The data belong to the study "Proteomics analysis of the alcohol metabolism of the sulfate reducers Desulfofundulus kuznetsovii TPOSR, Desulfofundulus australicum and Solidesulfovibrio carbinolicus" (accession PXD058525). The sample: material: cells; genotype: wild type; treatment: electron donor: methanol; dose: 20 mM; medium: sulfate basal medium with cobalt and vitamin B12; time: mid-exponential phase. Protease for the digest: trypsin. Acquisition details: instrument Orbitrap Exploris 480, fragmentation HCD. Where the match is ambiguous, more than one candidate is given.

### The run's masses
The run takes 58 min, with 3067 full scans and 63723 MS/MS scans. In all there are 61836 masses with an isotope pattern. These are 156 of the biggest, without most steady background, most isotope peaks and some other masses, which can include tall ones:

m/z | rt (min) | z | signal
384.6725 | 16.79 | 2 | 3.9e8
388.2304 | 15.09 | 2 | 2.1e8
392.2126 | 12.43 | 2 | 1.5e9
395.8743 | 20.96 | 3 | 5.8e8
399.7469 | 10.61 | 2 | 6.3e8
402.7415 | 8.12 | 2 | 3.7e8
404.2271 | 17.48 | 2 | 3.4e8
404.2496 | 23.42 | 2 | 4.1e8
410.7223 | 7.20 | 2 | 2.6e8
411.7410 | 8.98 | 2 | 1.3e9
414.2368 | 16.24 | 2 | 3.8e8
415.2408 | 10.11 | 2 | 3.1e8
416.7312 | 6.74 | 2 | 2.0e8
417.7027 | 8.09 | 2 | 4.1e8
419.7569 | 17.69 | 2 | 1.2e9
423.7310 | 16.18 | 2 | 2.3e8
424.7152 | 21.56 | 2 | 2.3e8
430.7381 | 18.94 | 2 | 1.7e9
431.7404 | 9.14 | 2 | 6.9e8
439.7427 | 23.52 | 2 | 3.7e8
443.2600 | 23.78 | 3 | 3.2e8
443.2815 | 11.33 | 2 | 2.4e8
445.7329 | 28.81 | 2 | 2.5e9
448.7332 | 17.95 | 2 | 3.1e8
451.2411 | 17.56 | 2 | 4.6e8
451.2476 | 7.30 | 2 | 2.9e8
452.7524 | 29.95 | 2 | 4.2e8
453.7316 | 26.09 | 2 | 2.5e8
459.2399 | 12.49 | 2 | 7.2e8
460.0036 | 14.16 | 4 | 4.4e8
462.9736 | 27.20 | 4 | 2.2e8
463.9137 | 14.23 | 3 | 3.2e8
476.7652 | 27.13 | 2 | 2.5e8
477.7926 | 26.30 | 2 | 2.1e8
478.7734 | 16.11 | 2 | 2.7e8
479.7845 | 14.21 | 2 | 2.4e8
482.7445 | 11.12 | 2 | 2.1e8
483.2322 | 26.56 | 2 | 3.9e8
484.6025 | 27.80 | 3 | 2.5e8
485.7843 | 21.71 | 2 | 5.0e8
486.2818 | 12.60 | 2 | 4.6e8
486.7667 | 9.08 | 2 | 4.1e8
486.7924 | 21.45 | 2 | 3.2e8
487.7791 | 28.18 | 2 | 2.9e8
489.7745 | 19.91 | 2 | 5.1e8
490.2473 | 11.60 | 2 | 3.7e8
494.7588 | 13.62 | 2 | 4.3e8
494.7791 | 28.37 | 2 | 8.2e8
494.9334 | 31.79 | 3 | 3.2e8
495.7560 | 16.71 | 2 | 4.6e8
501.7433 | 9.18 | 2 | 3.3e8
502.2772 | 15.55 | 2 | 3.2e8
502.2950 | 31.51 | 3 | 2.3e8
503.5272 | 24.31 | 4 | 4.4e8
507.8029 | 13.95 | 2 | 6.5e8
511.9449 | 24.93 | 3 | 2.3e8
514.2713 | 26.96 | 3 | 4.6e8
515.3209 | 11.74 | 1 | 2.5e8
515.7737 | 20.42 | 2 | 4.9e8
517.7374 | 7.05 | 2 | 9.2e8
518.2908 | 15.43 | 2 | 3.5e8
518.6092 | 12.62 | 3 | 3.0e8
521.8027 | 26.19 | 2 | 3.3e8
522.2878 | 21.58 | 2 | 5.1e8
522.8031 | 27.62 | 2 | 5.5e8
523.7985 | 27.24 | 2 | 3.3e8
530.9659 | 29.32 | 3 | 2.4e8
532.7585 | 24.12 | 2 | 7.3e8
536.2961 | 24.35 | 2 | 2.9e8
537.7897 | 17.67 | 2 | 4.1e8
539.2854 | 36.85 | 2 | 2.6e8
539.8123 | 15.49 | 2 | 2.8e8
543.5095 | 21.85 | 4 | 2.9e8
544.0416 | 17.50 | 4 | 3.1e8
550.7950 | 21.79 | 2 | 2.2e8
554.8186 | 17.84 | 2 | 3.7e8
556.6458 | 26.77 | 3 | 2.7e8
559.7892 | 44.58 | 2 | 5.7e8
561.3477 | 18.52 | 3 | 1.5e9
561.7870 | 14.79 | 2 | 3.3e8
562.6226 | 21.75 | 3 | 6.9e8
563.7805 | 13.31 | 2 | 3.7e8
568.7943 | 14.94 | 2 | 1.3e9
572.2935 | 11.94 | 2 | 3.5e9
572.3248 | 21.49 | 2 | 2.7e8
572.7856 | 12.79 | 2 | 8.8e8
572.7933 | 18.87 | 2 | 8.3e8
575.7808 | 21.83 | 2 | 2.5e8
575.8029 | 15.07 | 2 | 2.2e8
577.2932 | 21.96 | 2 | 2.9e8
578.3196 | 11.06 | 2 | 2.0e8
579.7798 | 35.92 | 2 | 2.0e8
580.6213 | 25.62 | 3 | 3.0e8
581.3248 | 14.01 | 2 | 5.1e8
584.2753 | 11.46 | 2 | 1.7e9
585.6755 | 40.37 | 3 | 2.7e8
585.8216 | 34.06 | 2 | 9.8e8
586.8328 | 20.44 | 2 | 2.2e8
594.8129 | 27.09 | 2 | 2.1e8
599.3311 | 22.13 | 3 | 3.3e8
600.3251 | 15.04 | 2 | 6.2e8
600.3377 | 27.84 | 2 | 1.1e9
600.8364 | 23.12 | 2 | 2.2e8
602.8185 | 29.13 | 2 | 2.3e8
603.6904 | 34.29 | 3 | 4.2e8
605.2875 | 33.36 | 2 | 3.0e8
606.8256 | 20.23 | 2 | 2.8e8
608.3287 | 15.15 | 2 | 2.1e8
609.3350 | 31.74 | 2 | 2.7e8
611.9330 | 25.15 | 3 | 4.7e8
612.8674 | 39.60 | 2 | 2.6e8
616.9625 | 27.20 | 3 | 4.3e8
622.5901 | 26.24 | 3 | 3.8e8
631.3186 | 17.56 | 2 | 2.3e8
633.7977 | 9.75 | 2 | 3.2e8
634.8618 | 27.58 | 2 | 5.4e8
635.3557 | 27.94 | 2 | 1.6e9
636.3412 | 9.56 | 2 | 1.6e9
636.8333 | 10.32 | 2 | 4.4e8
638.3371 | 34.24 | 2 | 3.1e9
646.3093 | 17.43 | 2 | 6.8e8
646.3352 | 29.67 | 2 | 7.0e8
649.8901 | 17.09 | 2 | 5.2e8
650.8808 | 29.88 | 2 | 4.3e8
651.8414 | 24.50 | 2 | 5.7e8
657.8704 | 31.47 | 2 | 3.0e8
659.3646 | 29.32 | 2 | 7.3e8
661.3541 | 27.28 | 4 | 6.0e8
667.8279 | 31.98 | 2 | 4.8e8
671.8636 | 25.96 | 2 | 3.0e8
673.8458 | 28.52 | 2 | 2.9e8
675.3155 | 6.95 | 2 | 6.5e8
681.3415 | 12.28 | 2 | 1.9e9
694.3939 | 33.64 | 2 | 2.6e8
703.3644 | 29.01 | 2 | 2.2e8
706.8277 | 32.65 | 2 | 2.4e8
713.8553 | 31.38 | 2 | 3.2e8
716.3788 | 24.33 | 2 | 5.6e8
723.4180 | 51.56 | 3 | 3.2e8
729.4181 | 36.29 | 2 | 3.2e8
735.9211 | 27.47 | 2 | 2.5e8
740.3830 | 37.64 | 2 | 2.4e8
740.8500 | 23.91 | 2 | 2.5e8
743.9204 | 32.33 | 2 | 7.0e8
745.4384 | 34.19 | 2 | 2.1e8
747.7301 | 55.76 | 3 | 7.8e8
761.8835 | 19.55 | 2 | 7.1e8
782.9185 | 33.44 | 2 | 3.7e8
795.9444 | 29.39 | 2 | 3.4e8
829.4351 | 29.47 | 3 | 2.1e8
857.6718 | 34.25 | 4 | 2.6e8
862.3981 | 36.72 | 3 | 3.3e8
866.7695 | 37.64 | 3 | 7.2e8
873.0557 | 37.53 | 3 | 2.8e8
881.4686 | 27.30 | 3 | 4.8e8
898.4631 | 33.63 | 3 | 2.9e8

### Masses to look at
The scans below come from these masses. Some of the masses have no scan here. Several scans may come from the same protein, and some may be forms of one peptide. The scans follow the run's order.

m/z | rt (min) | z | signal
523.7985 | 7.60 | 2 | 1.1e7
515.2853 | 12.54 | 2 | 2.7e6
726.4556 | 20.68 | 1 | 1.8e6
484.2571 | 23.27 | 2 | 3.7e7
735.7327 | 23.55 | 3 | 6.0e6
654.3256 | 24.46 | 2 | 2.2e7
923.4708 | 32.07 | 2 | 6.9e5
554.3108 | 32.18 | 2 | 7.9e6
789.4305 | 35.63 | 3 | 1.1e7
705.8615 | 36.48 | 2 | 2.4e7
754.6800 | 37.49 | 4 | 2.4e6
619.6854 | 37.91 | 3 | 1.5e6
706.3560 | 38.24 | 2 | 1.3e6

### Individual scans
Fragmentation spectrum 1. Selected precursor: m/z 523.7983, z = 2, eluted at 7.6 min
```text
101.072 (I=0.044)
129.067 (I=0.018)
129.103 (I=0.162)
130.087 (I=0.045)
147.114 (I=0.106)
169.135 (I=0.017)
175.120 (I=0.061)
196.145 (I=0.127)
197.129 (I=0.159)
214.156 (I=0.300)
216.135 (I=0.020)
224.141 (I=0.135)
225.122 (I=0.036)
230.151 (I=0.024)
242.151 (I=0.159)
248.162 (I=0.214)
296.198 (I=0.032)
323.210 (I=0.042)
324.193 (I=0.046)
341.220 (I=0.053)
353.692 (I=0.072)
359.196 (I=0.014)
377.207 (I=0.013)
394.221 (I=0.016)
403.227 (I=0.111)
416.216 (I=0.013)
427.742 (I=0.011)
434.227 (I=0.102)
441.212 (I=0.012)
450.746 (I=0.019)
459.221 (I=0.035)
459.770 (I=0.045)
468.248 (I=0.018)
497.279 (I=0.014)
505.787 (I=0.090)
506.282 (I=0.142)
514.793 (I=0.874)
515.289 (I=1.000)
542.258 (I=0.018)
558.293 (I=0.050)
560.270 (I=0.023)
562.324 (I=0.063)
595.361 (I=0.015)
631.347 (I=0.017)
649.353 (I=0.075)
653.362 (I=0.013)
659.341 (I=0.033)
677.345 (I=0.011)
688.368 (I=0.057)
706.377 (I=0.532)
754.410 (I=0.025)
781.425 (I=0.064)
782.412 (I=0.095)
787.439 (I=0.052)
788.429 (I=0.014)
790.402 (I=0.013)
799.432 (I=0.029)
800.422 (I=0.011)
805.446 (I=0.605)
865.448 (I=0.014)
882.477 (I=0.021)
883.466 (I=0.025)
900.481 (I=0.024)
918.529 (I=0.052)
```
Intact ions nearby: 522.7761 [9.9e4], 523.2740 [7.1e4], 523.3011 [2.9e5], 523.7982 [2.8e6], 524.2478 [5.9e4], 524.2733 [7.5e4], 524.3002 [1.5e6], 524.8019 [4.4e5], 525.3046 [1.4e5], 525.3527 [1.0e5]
ID: QLVGSKGETK (confidence 99%)
Peak annotations: prec-NH3++ (515.289) | prec-H2O++ (514.793) | y8 (805.446) | y7 (706.377) | a2 (214.156) | y2 (248.162) | y1-H2O (129.103) | b2 (242.151) | b2-H2O (224.141) | y8++ (403.227) | y1 (147.114) | y4 (434.227) | b8-NH3 (782.412) | y6 (649.353) | y7++ (353.692) | b8-H2O (781.425) | y5 (562.324) | y7-H2O (688.368) | b3 (341.220) | y8-H2O (787.439) | y9 (918.529) | b3-NH3 (324.193) | y9++ (459.770) | y1-NH3 (130.087) | a1 (101.072) | b3-H2O (323.210) | b2-NH3 (225.122) | b8 (799.432) | b9-NH3 (883.466) | b9 (900.481) | y2-H2O (230.151) | b9-H2O (882.477) | internal SK (216.135) | b9++ (450.746) | b5-NH3 (468.248) | y6-H2O (631.347) | y8-H2O++ (394.221) | b6-H2O (595.361) | y3-H2O (359.196) | b7-NH3 (653.362) | y4-H2O (416.216) | y3 (377.207)

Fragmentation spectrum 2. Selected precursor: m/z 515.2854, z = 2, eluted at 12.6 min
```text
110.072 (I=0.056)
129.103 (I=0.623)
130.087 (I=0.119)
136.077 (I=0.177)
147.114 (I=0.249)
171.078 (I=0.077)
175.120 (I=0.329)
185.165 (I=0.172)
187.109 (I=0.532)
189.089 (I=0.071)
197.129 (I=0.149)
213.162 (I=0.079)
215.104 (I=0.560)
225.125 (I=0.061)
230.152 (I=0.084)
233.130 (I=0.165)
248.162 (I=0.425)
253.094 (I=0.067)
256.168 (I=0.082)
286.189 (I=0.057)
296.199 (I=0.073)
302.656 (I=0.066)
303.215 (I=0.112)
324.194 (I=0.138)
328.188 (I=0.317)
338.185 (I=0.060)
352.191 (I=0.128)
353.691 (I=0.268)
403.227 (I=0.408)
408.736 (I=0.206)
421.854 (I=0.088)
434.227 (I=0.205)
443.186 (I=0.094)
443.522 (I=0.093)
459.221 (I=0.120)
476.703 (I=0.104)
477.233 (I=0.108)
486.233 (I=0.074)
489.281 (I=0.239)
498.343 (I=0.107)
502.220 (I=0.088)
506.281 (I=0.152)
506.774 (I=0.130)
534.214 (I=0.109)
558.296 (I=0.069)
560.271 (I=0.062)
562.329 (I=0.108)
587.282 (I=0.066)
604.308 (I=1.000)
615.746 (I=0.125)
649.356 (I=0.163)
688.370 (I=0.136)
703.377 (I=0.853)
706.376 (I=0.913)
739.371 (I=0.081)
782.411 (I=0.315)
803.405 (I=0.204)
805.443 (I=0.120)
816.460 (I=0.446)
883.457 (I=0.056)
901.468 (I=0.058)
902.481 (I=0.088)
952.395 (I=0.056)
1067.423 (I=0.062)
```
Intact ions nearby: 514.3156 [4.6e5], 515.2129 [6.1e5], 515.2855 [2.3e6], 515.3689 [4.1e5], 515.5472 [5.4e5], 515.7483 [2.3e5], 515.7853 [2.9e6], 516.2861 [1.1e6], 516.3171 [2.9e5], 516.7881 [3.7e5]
Relative to scan 1, the neutral mass is about 17.03 Da lighter. Recurring here: that scan's y2, y4, y5, y6, y7, y7++, y8 and y8++. Shifted by that mass: that scan's b2 to 225.125, b3 to 324.194, b8 to 782.411, b9 to 883.457.
ID: (-17.03)-QLVGSKGETK (confidence 99%)
Peak annotations: y7 (706.376) | y1-H2O (129.103) | y2 (248.162) | y8++ (403.227) | b8 (782.411) | y7++ (353.691) | y1 (147.114) | y4 (434.227) | y6 (649.356) | prec-H2O++ (506.281) | a2 (197.129) | b3 (324.194) | y7-H2O (688.370) | prec-NH3++ (506.774) | y8 (805.443) | y1-NH3 (130.087) | y5 (562.329) | y2-H2O (230.152) | a3 (296.199) | b2 (225.125) | b9 (883.457)

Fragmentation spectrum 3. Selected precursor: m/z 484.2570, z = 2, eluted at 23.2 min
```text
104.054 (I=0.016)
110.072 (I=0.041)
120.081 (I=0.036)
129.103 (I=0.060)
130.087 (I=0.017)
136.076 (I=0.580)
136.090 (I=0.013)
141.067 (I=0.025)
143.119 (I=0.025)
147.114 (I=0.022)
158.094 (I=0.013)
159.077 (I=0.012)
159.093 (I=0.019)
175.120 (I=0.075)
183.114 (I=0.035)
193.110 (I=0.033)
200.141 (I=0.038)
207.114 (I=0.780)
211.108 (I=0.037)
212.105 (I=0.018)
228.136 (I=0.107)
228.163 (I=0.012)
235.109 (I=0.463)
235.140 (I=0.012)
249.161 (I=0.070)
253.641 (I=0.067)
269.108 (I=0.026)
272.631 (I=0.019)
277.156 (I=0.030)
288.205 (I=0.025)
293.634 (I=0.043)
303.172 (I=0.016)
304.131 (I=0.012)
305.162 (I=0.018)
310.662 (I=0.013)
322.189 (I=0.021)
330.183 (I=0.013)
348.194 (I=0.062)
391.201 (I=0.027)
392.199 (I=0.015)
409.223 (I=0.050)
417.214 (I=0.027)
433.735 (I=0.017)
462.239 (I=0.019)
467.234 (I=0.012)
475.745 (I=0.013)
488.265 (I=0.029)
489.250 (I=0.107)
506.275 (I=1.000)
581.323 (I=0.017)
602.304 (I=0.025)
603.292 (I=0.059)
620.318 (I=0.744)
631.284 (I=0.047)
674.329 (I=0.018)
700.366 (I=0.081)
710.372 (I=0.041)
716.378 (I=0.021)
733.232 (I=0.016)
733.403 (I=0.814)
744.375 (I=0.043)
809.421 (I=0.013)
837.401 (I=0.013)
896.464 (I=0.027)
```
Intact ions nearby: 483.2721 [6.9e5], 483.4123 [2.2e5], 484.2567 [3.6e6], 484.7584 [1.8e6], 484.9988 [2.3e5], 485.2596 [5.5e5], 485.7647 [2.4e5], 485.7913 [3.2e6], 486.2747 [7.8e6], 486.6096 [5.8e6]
ID: AYLNPSFR (confidence 99%)
Peak annotations: y4 (506.275) | y6 (733.403) | a2 (207.114) | y5 (620.318) | imm(Y) (136.076) | b2 (235.109) | internal LN (228.136) | y4-NH3 (489.250) | y1 (175.120) | internal YL-CO (249.161) | y4++ (253.641) | b3 (348.194) | y5-NH3 (603.292) | y3 (409.223) | internal LN-CO (200.141) | imm(F) (120.081) | internal YL (277.156) | y4-H2O (488.265) | y7 (896.464) | internal YLN (391.201) | y5-H2O (602.304) | y2 (322.189) | y6-NH3 (716.378) | b4 (462.239) | y2-NH3 (305.162) | internal NP (212.105) | y3-NH3 (392.199) | prec-NH3++ (475.745) | b3-H2O (330.183) | y5++ (310.662) | y1-NH3 (158.094)

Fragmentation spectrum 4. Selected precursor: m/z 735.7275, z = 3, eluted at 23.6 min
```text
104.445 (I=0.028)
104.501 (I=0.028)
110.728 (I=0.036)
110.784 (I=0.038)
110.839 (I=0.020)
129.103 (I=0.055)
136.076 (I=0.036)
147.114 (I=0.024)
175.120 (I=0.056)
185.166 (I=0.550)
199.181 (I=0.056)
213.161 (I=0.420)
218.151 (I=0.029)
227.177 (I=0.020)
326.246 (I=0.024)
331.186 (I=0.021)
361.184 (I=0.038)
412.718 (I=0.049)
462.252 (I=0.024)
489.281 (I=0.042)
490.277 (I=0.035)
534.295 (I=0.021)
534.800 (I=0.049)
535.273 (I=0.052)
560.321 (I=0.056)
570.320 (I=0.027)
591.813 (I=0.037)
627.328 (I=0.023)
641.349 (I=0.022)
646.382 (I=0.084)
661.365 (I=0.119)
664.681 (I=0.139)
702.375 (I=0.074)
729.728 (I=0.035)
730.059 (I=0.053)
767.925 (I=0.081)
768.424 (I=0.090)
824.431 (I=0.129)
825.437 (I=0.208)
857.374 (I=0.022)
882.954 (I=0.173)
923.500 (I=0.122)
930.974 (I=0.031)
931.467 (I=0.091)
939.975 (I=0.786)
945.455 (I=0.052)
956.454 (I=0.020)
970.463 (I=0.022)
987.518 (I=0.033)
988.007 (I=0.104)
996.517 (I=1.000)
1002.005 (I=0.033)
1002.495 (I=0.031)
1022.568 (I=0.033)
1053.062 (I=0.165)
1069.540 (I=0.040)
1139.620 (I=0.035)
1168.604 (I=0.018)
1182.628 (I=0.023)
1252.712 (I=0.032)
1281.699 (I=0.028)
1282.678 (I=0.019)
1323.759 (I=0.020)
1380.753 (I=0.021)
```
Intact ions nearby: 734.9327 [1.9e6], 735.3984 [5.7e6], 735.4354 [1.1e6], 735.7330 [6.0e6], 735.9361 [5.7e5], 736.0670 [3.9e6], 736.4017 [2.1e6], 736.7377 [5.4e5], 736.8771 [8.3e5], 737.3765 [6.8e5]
ID: VLINDDQDRIVVYTAKGER with an M+1 precursor (confidence 90%)
Peak annotations: y17++ (996.517) | y16++ (939.975) | a2 (185.166) | b2 (213.161) | y14++ (825.437) | y15++ (882.954) | y18++ (1053.062) | y17+++ (664.681) | y7 (824.431) | y8 (923.500) | y6 (661.365) | y17-NH3++ (988.007) | y16-NH3++ (931.467) | y13++ M+1 (768.424) | y11++ (646.382) | y13++ (767.925) | y18+++ (702.375) | y5 (560.321) | y1 (175.120) | internal LI-CO (199.181) | prec-NH3+++ M+1 (730.059) | b9++ (535.273) | y7++ (412.718) | y4 (489.281) | b9 (1069.540) | y3 (361.184) | b10++ (591.813) | imm(Y) (136.076) | prec-NH3+++ (729.728) | y17-H2O++ (987.518) | y9 (1022.568) | y16-H2O++ (930.974) | b11 (1281.699) | y8++ (462.252) | b3 (326.246) | b10 (1182.628) | b11++ (641.349) | y6++ (331.186) | b12 (1380.753) | internal LI (227.177)

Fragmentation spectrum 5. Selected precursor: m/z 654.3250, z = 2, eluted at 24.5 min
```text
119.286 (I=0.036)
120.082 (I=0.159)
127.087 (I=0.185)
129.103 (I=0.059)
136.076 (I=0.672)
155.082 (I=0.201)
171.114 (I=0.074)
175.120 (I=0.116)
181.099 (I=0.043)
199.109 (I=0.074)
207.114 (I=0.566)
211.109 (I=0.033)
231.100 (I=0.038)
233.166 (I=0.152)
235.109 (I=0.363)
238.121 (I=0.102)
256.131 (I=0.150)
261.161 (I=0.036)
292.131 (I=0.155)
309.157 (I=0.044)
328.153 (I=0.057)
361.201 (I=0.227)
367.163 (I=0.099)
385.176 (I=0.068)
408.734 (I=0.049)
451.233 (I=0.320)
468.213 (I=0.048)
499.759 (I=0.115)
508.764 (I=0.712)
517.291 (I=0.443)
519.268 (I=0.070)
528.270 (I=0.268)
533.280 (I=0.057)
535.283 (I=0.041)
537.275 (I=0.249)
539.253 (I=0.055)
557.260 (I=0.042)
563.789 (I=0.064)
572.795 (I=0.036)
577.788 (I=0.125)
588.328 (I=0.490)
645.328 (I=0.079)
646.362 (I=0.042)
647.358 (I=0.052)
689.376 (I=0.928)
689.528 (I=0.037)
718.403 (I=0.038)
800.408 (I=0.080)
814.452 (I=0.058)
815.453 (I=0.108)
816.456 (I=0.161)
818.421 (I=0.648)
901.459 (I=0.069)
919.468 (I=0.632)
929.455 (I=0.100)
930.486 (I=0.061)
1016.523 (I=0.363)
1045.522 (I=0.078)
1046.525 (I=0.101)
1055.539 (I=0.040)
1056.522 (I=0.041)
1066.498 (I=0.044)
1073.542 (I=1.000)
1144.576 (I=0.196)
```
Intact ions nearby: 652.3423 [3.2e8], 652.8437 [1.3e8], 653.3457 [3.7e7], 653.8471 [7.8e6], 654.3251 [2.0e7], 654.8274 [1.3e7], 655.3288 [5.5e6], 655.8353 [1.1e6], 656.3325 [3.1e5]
ID: YAGPTETAGVWR (confidence 99%)
Peak annotations: y10 (1073.542) | y6 (689.376) | y9++ (508.764) | imm(Y) (136.076) | y7 (818.421) | y8 (919.468) | a2 (207.114) | y5 (588.328) | y4 (517.291) | b2 (235.109) | y9 (1016.523) | y8-H2O++ (451.233) | y10-H2O++ (528.270) | y10++ (537.275) | y2 (361.201) | internal GP (155.082) | y11 (1144.576) | internal GP-CO (127.087) | b3 (292.131) | internal GPT (256.131) | y1 (175.120) | y9-H2O++ (499.759) | internal GPT-H2O (238.121) | y7-H2O (800.408) | internal PT (199.109) | internal PT-CO (171.114) | y8-H2O (901.459) | internal GPTE (385.176) | y11-H2O++ (563.789) | internal PTE (328.153) | internal PT-H2O (181.099) | internal PTETAG (557.260) | y10-NH3 (1056.522) | y10-H2O (1055.539) | internal TE (231.100) | y11++ (572.795)

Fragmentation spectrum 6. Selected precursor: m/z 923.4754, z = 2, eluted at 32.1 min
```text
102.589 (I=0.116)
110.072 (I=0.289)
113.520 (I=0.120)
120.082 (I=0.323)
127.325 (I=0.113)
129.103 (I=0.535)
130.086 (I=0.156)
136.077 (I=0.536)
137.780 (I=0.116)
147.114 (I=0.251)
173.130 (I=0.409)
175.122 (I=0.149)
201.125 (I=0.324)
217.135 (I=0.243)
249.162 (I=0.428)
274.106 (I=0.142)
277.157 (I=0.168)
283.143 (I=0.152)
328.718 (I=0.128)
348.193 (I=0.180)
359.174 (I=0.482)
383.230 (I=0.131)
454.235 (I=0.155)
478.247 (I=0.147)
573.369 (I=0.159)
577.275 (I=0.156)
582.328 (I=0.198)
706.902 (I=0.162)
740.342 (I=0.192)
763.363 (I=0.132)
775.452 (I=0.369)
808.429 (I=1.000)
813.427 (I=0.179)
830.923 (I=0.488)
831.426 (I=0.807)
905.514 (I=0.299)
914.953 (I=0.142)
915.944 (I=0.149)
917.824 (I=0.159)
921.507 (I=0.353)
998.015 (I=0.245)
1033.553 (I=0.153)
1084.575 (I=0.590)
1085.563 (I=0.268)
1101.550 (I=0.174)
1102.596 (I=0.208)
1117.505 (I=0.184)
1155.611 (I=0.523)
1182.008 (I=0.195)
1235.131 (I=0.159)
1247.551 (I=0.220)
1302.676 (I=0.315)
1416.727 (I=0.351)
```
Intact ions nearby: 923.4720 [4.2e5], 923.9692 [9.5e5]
ID: ANPFNFAYLPEKSGYK (confidence 90%)
Peak annotations: y7 (808.429) | y14++ M+1 (831.426) | y9 (1084.575) | imm(Y) (136.077) | y1-H2O (129.103) | y10 (1155.611) | y14++ (830.923) | internal NPF (359.174) | internal YL-CO (249.162) | y8 (921.507) | y12 (1416.727) | imm(F) (120.082) | y11 (1302.676) | y1 (147.114) | y5 (582.328) | internal PFNFAY (740.342) | internal AYL (348.193) | internal YL (277.157) | y1-NH3 (130.086) | y4 (454.235) | b3 (283.143) | prec-NH3++ (914.953)

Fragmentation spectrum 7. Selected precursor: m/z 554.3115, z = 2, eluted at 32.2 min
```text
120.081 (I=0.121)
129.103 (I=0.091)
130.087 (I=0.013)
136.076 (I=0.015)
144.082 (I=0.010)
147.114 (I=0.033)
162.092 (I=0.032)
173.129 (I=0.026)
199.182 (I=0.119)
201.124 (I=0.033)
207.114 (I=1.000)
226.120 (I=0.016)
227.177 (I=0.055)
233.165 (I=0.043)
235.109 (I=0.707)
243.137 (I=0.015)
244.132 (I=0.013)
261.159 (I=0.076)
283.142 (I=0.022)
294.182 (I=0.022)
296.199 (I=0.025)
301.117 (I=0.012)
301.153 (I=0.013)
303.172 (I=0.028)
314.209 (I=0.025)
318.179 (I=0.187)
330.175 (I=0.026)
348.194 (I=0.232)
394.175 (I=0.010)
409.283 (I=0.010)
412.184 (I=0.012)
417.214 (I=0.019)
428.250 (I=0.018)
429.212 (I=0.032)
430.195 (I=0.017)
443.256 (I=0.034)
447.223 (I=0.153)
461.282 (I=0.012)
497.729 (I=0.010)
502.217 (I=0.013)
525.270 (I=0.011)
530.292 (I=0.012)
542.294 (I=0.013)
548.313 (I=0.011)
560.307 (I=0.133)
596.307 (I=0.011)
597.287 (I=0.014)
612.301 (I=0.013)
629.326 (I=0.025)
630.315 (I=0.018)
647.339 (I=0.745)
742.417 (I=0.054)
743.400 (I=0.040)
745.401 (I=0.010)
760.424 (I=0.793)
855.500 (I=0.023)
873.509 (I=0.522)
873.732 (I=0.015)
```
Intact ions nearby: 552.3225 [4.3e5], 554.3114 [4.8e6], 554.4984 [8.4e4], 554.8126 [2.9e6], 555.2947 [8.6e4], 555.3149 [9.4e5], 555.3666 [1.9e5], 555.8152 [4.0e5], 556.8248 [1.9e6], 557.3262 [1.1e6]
ID: SFILSLEGNK (confidence 99%)
Peak annotations: a2 (207.114) | y7 (760.424) | y6 (647.339) | b2 (235.109) | y8 (873.509) | b3 (348.194) | y3 (318.179) | y4 (447.223) | y5 (560.307) | imm(F) (120.081) | internal IL-CO (199.182) | y1-H2O (129.103) | y2 (261.159) | internal IL (227.177) | y7-H2O (742.417) | y7-NH3 (743.400) | internal LSLE (443.256) | internal LS (201.124) | y1 (147.114) | y4-H2O (429.212) | internal LS-CO (173.129) | internal ILS-H2O (296.199) | internal ILS (314.209) | y6-H2O (629.326) | y8-H2O (855.500) | y8-H2O++ (428.250) | y6-NH3 (630.315) | y4-NH3 (430.195) | internal LE (243.137) | y1-NH3 (130.087) | y5-H2O (542.294) | y3-NH3 (301.153) | y2-NH3 (244.132) | internal EGN (301.117) | b4 (461.282) | b5 (548.313)

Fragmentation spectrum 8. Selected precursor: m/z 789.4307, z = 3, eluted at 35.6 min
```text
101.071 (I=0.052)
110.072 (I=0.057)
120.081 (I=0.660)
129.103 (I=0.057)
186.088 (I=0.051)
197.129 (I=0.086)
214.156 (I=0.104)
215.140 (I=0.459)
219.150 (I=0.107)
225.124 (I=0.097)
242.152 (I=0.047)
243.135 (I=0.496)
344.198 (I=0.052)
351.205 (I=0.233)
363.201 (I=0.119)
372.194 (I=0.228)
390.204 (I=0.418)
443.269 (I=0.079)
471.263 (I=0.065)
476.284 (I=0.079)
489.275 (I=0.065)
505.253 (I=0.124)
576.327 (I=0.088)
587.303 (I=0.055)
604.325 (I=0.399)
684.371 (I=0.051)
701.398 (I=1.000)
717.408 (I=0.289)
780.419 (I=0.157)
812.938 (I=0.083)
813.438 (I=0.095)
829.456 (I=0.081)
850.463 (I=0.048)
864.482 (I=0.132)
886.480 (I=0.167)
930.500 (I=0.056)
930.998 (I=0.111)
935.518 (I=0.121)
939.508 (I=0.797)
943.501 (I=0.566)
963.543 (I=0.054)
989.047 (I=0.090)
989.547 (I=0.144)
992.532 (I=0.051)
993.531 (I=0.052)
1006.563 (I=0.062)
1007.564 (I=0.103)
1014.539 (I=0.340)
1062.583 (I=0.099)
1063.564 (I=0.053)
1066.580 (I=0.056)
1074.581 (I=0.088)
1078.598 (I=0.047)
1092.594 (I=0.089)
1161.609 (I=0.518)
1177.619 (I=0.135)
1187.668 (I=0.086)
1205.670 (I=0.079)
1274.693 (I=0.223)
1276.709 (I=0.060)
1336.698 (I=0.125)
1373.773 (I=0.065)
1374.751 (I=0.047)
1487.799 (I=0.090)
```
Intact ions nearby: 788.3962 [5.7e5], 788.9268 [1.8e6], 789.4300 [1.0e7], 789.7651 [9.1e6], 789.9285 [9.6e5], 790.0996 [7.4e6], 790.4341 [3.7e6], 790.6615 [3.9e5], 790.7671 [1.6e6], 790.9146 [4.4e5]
ID: ELFVPGVHNVIFAGGQPQLSTR (confidence 99%)
Peak annotations: y6 (701.398) | y18++ (939.508) | imm(F) (120.081) | y9 (943.501) | y11 (1161.609) | b2 (243.135) | a2 (215.140) | b3 (390.204) | internal PGVHNV (604.325) | y10 (1014.539) | y6++ (351.205) | b3-H2O (372.194) | y12 (1274.693) | y8 (886.480) | y19++ M+1 (989.547) | internal PGVHN (505.253) | y3 (363.201) | y18-NH3++ (930.998) | internal QL-CO (214.156) | y20++ (1062.583) | b2-H2O (225.124) | y15++ M+1 (813.438) | y14 (1487.799) | y19++ (989.047) | b10 (1092.594) | b10-H2O (1074.581) | internal VP (197.129) | b11-H2O (1187.668) | y15++ (812.938) | y7 (829.456) | y4 (476.284) | b11 (1205.670) | b4 (489.275) | b4-H2O (471.263) | y13 (1373.773) | imm(H) (110.072) | y18-H2O++ (930.500) | internal FVP (344.198) | imm(Q) (101.071) | b9 (993.531) | internal GQ (186.088) | y6-NH3 (684.371) | internal QL (242.152)

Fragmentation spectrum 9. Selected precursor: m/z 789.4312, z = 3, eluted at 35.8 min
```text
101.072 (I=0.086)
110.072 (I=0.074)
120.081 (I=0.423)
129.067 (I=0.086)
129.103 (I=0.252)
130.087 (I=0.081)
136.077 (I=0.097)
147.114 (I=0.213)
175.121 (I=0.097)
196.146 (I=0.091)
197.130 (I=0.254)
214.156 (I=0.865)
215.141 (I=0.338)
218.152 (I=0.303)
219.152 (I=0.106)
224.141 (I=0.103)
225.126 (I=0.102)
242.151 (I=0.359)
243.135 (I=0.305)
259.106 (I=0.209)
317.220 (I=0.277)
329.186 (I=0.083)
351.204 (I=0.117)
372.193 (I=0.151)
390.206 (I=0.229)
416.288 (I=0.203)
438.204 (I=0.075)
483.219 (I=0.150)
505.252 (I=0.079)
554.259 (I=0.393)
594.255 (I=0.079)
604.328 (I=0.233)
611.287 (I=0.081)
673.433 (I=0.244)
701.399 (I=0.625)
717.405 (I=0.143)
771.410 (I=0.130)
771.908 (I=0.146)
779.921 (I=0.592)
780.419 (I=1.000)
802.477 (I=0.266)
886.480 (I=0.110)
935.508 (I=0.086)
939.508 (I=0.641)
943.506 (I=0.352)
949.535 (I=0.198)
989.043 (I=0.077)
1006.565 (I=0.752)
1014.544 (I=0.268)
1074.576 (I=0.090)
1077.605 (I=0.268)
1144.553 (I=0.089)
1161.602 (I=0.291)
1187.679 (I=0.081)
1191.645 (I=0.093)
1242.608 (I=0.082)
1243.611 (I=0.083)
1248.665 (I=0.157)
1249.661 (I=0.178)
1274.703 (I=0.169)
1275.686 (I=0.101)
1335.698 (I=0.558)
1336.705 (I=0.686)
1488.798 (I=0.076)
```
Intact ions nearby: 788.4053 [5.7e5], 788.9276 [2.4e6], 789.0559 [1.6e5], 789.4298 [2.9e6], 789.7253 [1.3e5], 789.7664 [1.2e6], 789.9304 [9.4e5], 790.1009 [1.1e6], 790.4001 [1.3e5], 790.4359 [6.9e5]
The same precursor as scan 8 and at about the same time. Shared peaks include that scan's y6++, y8, y9, y10, y11, y12, y18++ and y19++.
ID: ELFVPGVHNVIFAGGQPQLSTR (confidence 90%)
Peak annotations: y18++ (939.508) | y6 (701.399) | imm(F) (120.081) | y9 (943.506) | a2 (215.141) | b2 (243.135) | y11 (1161.602) | y10 (1014.544) | internal PGVHNV (604.328) | b3 (390.206) | y12 (1274.703) | b3-H2O (372.193) | y6++ (351.204) | y8 (886.480) | b2-H2O (225.126) | y1 (175.121) | b10-H2O (1074.576) | imm(Q) (101.072) | b11-H2O (1187.679) | internal PGVHN (505.252) | y19++ (989.043) | imm(H) (110.072)
Apparently also in the isolation window: QISGNAGFEGSIVVAK (2+), giving y1 (147.114) | y2 (218.152) | b2 (242.151) | y3 (317.220) | b3 (329.186) | y4 (416.288) | y7 (673.433) | y8 (802.477) | y10 (1006.565) | y11 (1077.605) | y12 (1191.645) | y13 (1248.665) | y14 (1335.698)

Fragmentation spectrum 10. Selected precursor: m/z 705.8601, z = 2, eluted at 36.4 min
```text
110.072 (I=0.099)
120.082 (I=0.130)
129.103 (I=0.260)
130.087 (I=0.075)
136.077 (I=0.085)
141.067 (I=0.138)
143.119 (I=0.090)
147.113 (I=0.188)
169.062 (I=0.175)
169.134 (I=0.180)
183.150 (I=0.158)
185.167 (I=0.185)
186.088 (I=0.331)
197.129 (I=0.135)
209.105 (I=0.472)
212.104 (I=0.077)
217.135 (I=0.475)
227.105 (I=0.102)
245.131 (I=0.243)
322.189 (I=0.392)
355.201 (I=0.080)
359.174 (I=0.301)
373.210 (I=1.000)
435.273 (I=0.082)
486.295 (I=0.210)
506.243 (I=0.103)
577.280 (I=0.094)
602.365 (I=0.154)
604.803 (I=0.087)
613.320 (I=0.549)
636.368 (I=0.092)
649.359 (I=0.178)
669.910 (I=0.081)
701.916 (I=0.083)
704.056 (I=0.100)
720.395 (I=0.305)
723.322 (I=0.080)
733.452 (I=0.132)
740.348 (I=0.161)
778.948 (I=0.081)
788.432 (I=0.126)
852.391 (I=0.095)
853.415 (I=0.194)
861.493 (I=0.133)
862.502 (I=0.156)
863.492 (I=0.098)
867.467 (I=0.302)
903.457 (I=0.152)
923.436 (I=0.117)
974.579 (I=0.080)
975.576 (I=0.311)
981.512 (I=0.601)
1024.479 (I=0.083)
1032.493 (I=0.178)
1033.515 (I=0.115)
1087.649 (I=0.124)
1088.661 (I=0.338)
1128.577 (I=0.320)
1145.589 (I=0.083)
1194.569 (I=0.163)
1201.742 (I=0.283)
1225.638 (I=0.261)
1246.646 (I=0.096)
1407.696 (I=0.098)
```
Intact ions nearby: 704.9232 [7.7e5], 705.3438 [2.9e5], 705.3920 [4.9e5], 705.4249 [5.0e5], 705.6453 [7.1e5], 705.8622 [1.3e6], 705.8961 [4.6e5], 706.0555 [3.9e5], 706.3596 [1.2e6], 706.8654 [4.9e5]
Compared with scan 6, the neutral mass is about 435.23 Da lighter. The peaks in common include scan 6's y1. Shifted by that mass, divided by the ion's charge: that scan's y9 to 649.359 (y5 here), y10 to 720.395 (y6 here), y12 to 981.512 (y8 here), y14++ to 613.320 (y10++ here).
ID: ANPFNFAYLPEK (confidence 99%)
Peak annotations: y3 (373.210) | y8 (981.512) | y10++ (613.320) | b2 (186.088) | y9 (1128.577) | y6 (720.395) | y7 (867.467) | internal NPF (359.174) | y10 (1225.638) | y1-H2O (129.103) | y4 (486.295) | y1 (147.113) | y5 (649.359) | b2-NH3 (169.062) | internal PFNFAY (740.348) | imm(F) (120.082) | internal PFNF (506.243) | internal PFNFA (577.280) | y10-NH3++ (604.803) | imm(Y) (136.077) | y3-H2O (355.201) | y1-NH3 (130.087)
Apparently also in the isolation window: AHLLLEALPYIR (2+), giving b2 (209.105) | b3 (322.189) | b4 (435.273) | y7 (861.493) | y8 (974.579)

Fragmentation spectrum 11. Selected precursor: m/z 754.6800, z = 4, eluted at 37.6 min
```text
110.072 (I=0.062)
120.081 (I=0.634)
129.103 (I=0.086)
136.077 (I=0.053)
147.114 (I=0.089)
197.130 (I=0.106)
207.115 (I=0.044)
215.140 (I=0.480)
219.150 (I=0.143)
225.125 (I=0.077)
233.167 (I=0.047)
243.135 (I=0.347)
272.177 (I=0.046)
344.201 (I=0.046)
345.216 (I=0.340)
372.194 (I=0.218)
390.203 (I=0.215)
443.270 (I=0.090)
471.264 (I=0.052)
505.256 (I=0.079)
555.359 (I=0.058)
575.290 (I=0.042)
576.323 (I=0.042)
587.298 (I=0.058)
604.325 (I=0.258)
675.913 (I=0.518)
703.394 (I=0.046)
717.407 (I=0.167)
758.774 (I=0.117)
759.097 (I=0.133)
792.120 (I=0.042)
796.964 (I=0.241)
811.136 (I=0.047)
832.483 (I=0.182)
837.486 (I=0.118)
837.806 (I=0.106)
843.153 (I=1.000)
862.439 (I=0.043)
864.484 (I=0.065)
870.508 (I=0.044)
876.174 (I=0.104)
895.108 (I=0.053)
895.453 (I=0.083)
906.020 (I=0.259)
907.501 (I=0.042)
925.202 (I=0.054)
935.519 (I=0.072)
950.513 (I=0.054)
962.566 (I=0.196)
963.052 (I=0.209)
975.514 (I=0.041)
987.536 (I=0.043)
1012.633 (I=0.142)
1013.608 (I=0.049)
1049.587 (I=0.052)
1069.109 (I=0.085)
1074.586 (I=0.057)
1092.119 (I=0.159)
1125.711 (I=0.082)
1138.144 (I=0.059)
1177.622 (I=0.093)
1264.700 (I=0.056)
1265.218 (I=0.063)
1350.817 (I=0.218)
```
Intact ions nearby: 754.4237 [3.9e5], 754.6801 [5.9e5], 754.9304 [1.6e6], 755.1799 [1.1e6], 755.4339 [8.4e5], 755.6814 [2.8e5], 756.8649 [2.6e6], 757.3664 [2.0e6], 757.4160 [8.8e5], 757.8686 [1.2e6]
Compared with scan 9, this peptide measures about 649.42 Da heavier. Recurring here: scan 9's b2 and b3. Moved by the same mass, divided by the ion's charge: scan 9's y6 to 1350.817 (y12 here), y6++ to 675.913 (y12++ here).
ID: ELFVPGVHNVIFAGGQPQLSTRLPLPTK (confidence 99%)
Peak annotations: y24+++ (843.153) | imm(F) (120.081) | y12++ (675.913) | a2 (215.140) | b2 (243.135) | y3 (345.216) | y17++ (906.020) | internal PGVHNV (604.325) | y15++ (796.964) | b3-H2O (372.194) | y12 (1350.817) | b3 (390.203) | y18++ (962.566) | y16++ (832.483) | y9 (1012.633) | y21+++ (758.774) | internal VP (197.130) | y25+++ (876.174) | y1 (147.114) | y1-H2O (129.103) | y20++ (1069.109) | y10 (1125.711) | internal PGVHN (505.256) | b2-H2O (225.125) | imm(H) (110.072) | y5 (555.359) | b10-H2O (1074.586) | y26+++ (925.202) | b4-H2O (471.264) | b13-H2O++ (703.394) | internal FVP (344.201) | b9-H2O (975.514)

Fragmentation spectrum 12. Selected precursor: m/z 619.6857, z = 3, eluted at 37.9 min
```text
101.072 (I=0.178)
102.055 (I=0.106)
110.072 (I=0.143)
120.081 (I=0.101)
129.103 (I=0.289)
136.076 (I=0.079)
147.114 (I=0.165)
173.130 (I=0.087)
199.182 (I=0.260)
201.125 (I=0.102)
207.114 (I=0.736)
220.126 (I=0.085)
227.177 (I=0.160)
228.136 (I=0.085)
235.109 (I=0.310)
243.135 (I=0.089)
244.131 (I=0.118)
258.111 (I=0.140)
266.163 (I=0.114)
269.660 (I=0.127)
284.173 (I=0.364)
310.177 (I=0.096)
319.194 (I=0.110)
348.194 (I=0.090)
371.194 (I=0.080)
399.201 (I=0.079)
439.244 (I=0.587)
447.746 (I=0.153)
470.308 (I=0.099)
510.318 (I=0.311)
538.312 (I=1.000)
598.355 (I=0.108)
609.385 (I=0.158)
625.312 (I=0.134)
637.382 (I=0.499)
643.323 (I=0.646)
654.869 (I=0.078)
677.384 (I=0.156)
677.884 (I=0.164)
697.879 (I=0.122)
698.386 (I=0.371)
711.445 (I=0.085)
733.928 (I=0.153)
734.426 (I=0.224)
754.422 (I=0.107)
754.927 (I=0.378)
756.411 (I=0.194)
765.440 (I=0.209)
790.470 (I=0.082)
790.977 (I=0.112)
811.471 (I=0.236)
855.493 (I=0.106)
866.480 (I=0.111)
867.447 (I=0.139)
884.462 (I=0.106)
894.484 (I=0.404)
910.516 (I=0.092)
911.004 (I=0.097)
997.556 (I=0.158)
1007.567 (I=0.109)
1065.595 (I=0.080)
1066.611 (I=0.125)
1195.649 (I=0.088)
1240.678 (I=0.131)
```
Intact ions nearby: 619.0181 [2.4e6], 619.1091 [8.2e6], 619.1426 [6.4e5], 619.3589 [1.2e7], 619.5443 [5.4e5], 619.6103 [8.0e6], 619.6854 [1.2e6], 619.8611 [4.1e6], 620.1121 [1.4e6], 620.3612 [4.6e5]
ID: SFILSLEGNKLTELYK with an M+2 precursor (confidence 75%)
Peak annotations: a2 (207.114) | y13++ M+1 (754.927) | y12++ M+1 (698.386) | b2 (235.109) | y1-H2O (129.103) | y1 (147.114) | y12++ (697.879) | y13++ (754.422) | imm(E) (102.055) | imm(F) (120.081) | y2 (310.177) | b3 (348.194) | y9 (1065.595) | imm(Y) (136.076)

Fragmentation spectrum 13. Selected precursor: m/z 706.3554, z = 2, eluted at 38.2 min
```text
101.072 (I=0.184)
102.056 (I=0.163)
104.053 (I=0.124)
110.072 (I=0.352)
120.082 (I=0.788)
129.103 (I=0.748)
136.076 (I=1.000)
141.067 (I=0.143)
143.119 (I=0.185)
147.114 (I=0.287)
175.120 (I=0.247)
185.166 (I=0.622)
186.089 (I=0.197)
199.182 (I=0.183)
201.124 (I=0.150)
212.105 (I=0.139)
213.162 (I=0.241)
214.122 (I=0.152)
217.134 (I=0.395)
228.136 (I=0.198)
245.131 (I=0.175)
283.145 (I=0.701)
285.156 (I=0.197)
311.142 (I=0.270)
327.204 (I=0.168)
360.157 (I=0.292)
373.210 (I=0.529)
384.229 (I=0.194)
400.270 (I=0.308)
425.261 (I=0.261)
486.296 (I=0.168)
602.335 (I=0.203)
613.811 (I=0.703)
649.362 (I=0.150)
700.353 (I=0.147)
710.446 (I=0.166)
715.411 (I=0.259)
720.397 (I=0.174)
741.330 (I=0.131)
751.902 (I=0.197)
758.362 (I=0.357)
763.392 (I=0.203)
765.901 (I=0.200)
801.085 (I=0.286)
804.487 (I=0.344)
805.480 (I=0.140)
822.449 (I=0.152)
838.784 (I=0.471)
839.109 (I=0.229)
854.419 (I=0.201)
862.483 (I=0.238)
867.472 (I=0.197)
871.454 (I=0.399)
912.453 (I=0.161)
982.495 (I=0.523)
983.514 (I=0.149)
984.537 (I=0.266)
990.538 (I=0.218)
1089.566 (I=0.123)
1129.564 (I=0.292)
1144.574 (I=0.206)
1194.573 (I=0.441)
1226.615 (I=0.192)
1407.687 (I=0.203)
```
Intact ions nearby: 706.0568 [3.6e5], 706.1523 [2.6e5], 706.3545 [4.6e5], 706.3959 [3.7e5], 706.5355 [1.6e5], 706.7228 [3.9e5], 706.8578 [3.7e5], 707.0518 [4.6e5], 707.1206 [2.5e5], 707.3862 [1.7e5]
Relative to scan 10, this peptide measures about 0.99 Da heavier. The peaks in common include scan 10's b2, y1, y3, y4, y5, y6 and y7. Shifted by that mass, divided by the ion's charge: scan 10's y8 to 982.495, y9 to 1129.564, y10 to 1226.615, y10++ to 613.811.
ID: ANPFN(+0.98)FAYLPEK (confidence 99%)
Peak annotations: imm(Y) (136.076) | imm(F) (120.082) | y1-H2O (129.103) | y10++ (613.811) | b3 (283.145) | y3 (373.210) | y8 (982.495) | internal PFN(+0.98) (360.157) | y9 (1129.564) | y1 (147.114) | b2 (186.089) | y7 (867.472) | y10 (1226.615) | y6 (720.397) | y4 (486.296) | imm(E) (102.056) | y5 (649.362) | internal PFN(+0.98)FAY (741.330)

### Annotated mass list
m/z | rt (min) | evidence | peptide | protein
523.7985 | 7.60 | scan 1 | QLVGSKGETK | VCBS repeat-containing protein (A0A4P6HGS3)
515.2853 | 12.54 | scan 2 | (-17.03)-QLVGSKGETK | VCBS repeat-containing protein (A0A4P6HGS3)
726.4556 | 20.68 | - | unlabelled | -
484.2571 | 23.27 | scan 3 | AYLNPSFR | VCBS repeat-containing protein (A0A4P6HGS3)
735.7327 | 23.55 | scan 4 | VLINDDQDRIVVYTAKGER with an M+1 precursor | VCBS repeat-containing protein (A0A4P6HGS3)
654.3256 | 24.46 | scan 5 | YAGPTETAGVWR | VCBS repeat-containing protein (A0A4P6HGS3)
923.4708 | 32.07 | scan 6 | ANPFNFAYLPEKSGYK | VCBS repeat-containing protein (A0A4P6HGS3)
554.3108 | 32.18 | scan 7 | SFILSLEGNK | VCBS repeat-containing protein (A0A4P6HGS3)
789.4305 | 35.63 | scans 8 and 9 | ELFVPGVHNVIFAGGQPQLSTR | VCBS repeat-containing protein (A0A4P6HGS3)
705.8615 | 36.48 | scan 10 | ANPFNFAYLPEK | VCBS repeat-containing protein (A0A4P6HGS3)
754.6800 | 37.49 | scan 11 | ELFVPGVHNVIFAGGQPQLSTRLPLPTK | VCBS repeat-containing protein (A0A4P6HGS3)
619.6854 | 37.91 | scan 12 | SFILSLEGNKLTELYK with an M+2 precursor (uncertain) | VCBS repeat-containing protein (A0A4P6HGS3), if the peptide is right
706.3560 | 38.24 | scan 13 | ANPFN(+0.98)FAYLPEK | VCBS repeat-containing protein (A0A4P6HGS3)

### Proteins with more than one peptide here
- Scans 1, 2, 3, 4, 5, 6, 7, 8, 9, 10, 11 and 13: 9 peptides of VCBS repeat-containing protein (C3Y92_03105, A0A4P6HGS3, Solidesulfovibrio carbinolicus). These scans cover residues 185-204, 288-297 and 321-393 of its 555 residues. Scan 12 may belong here too.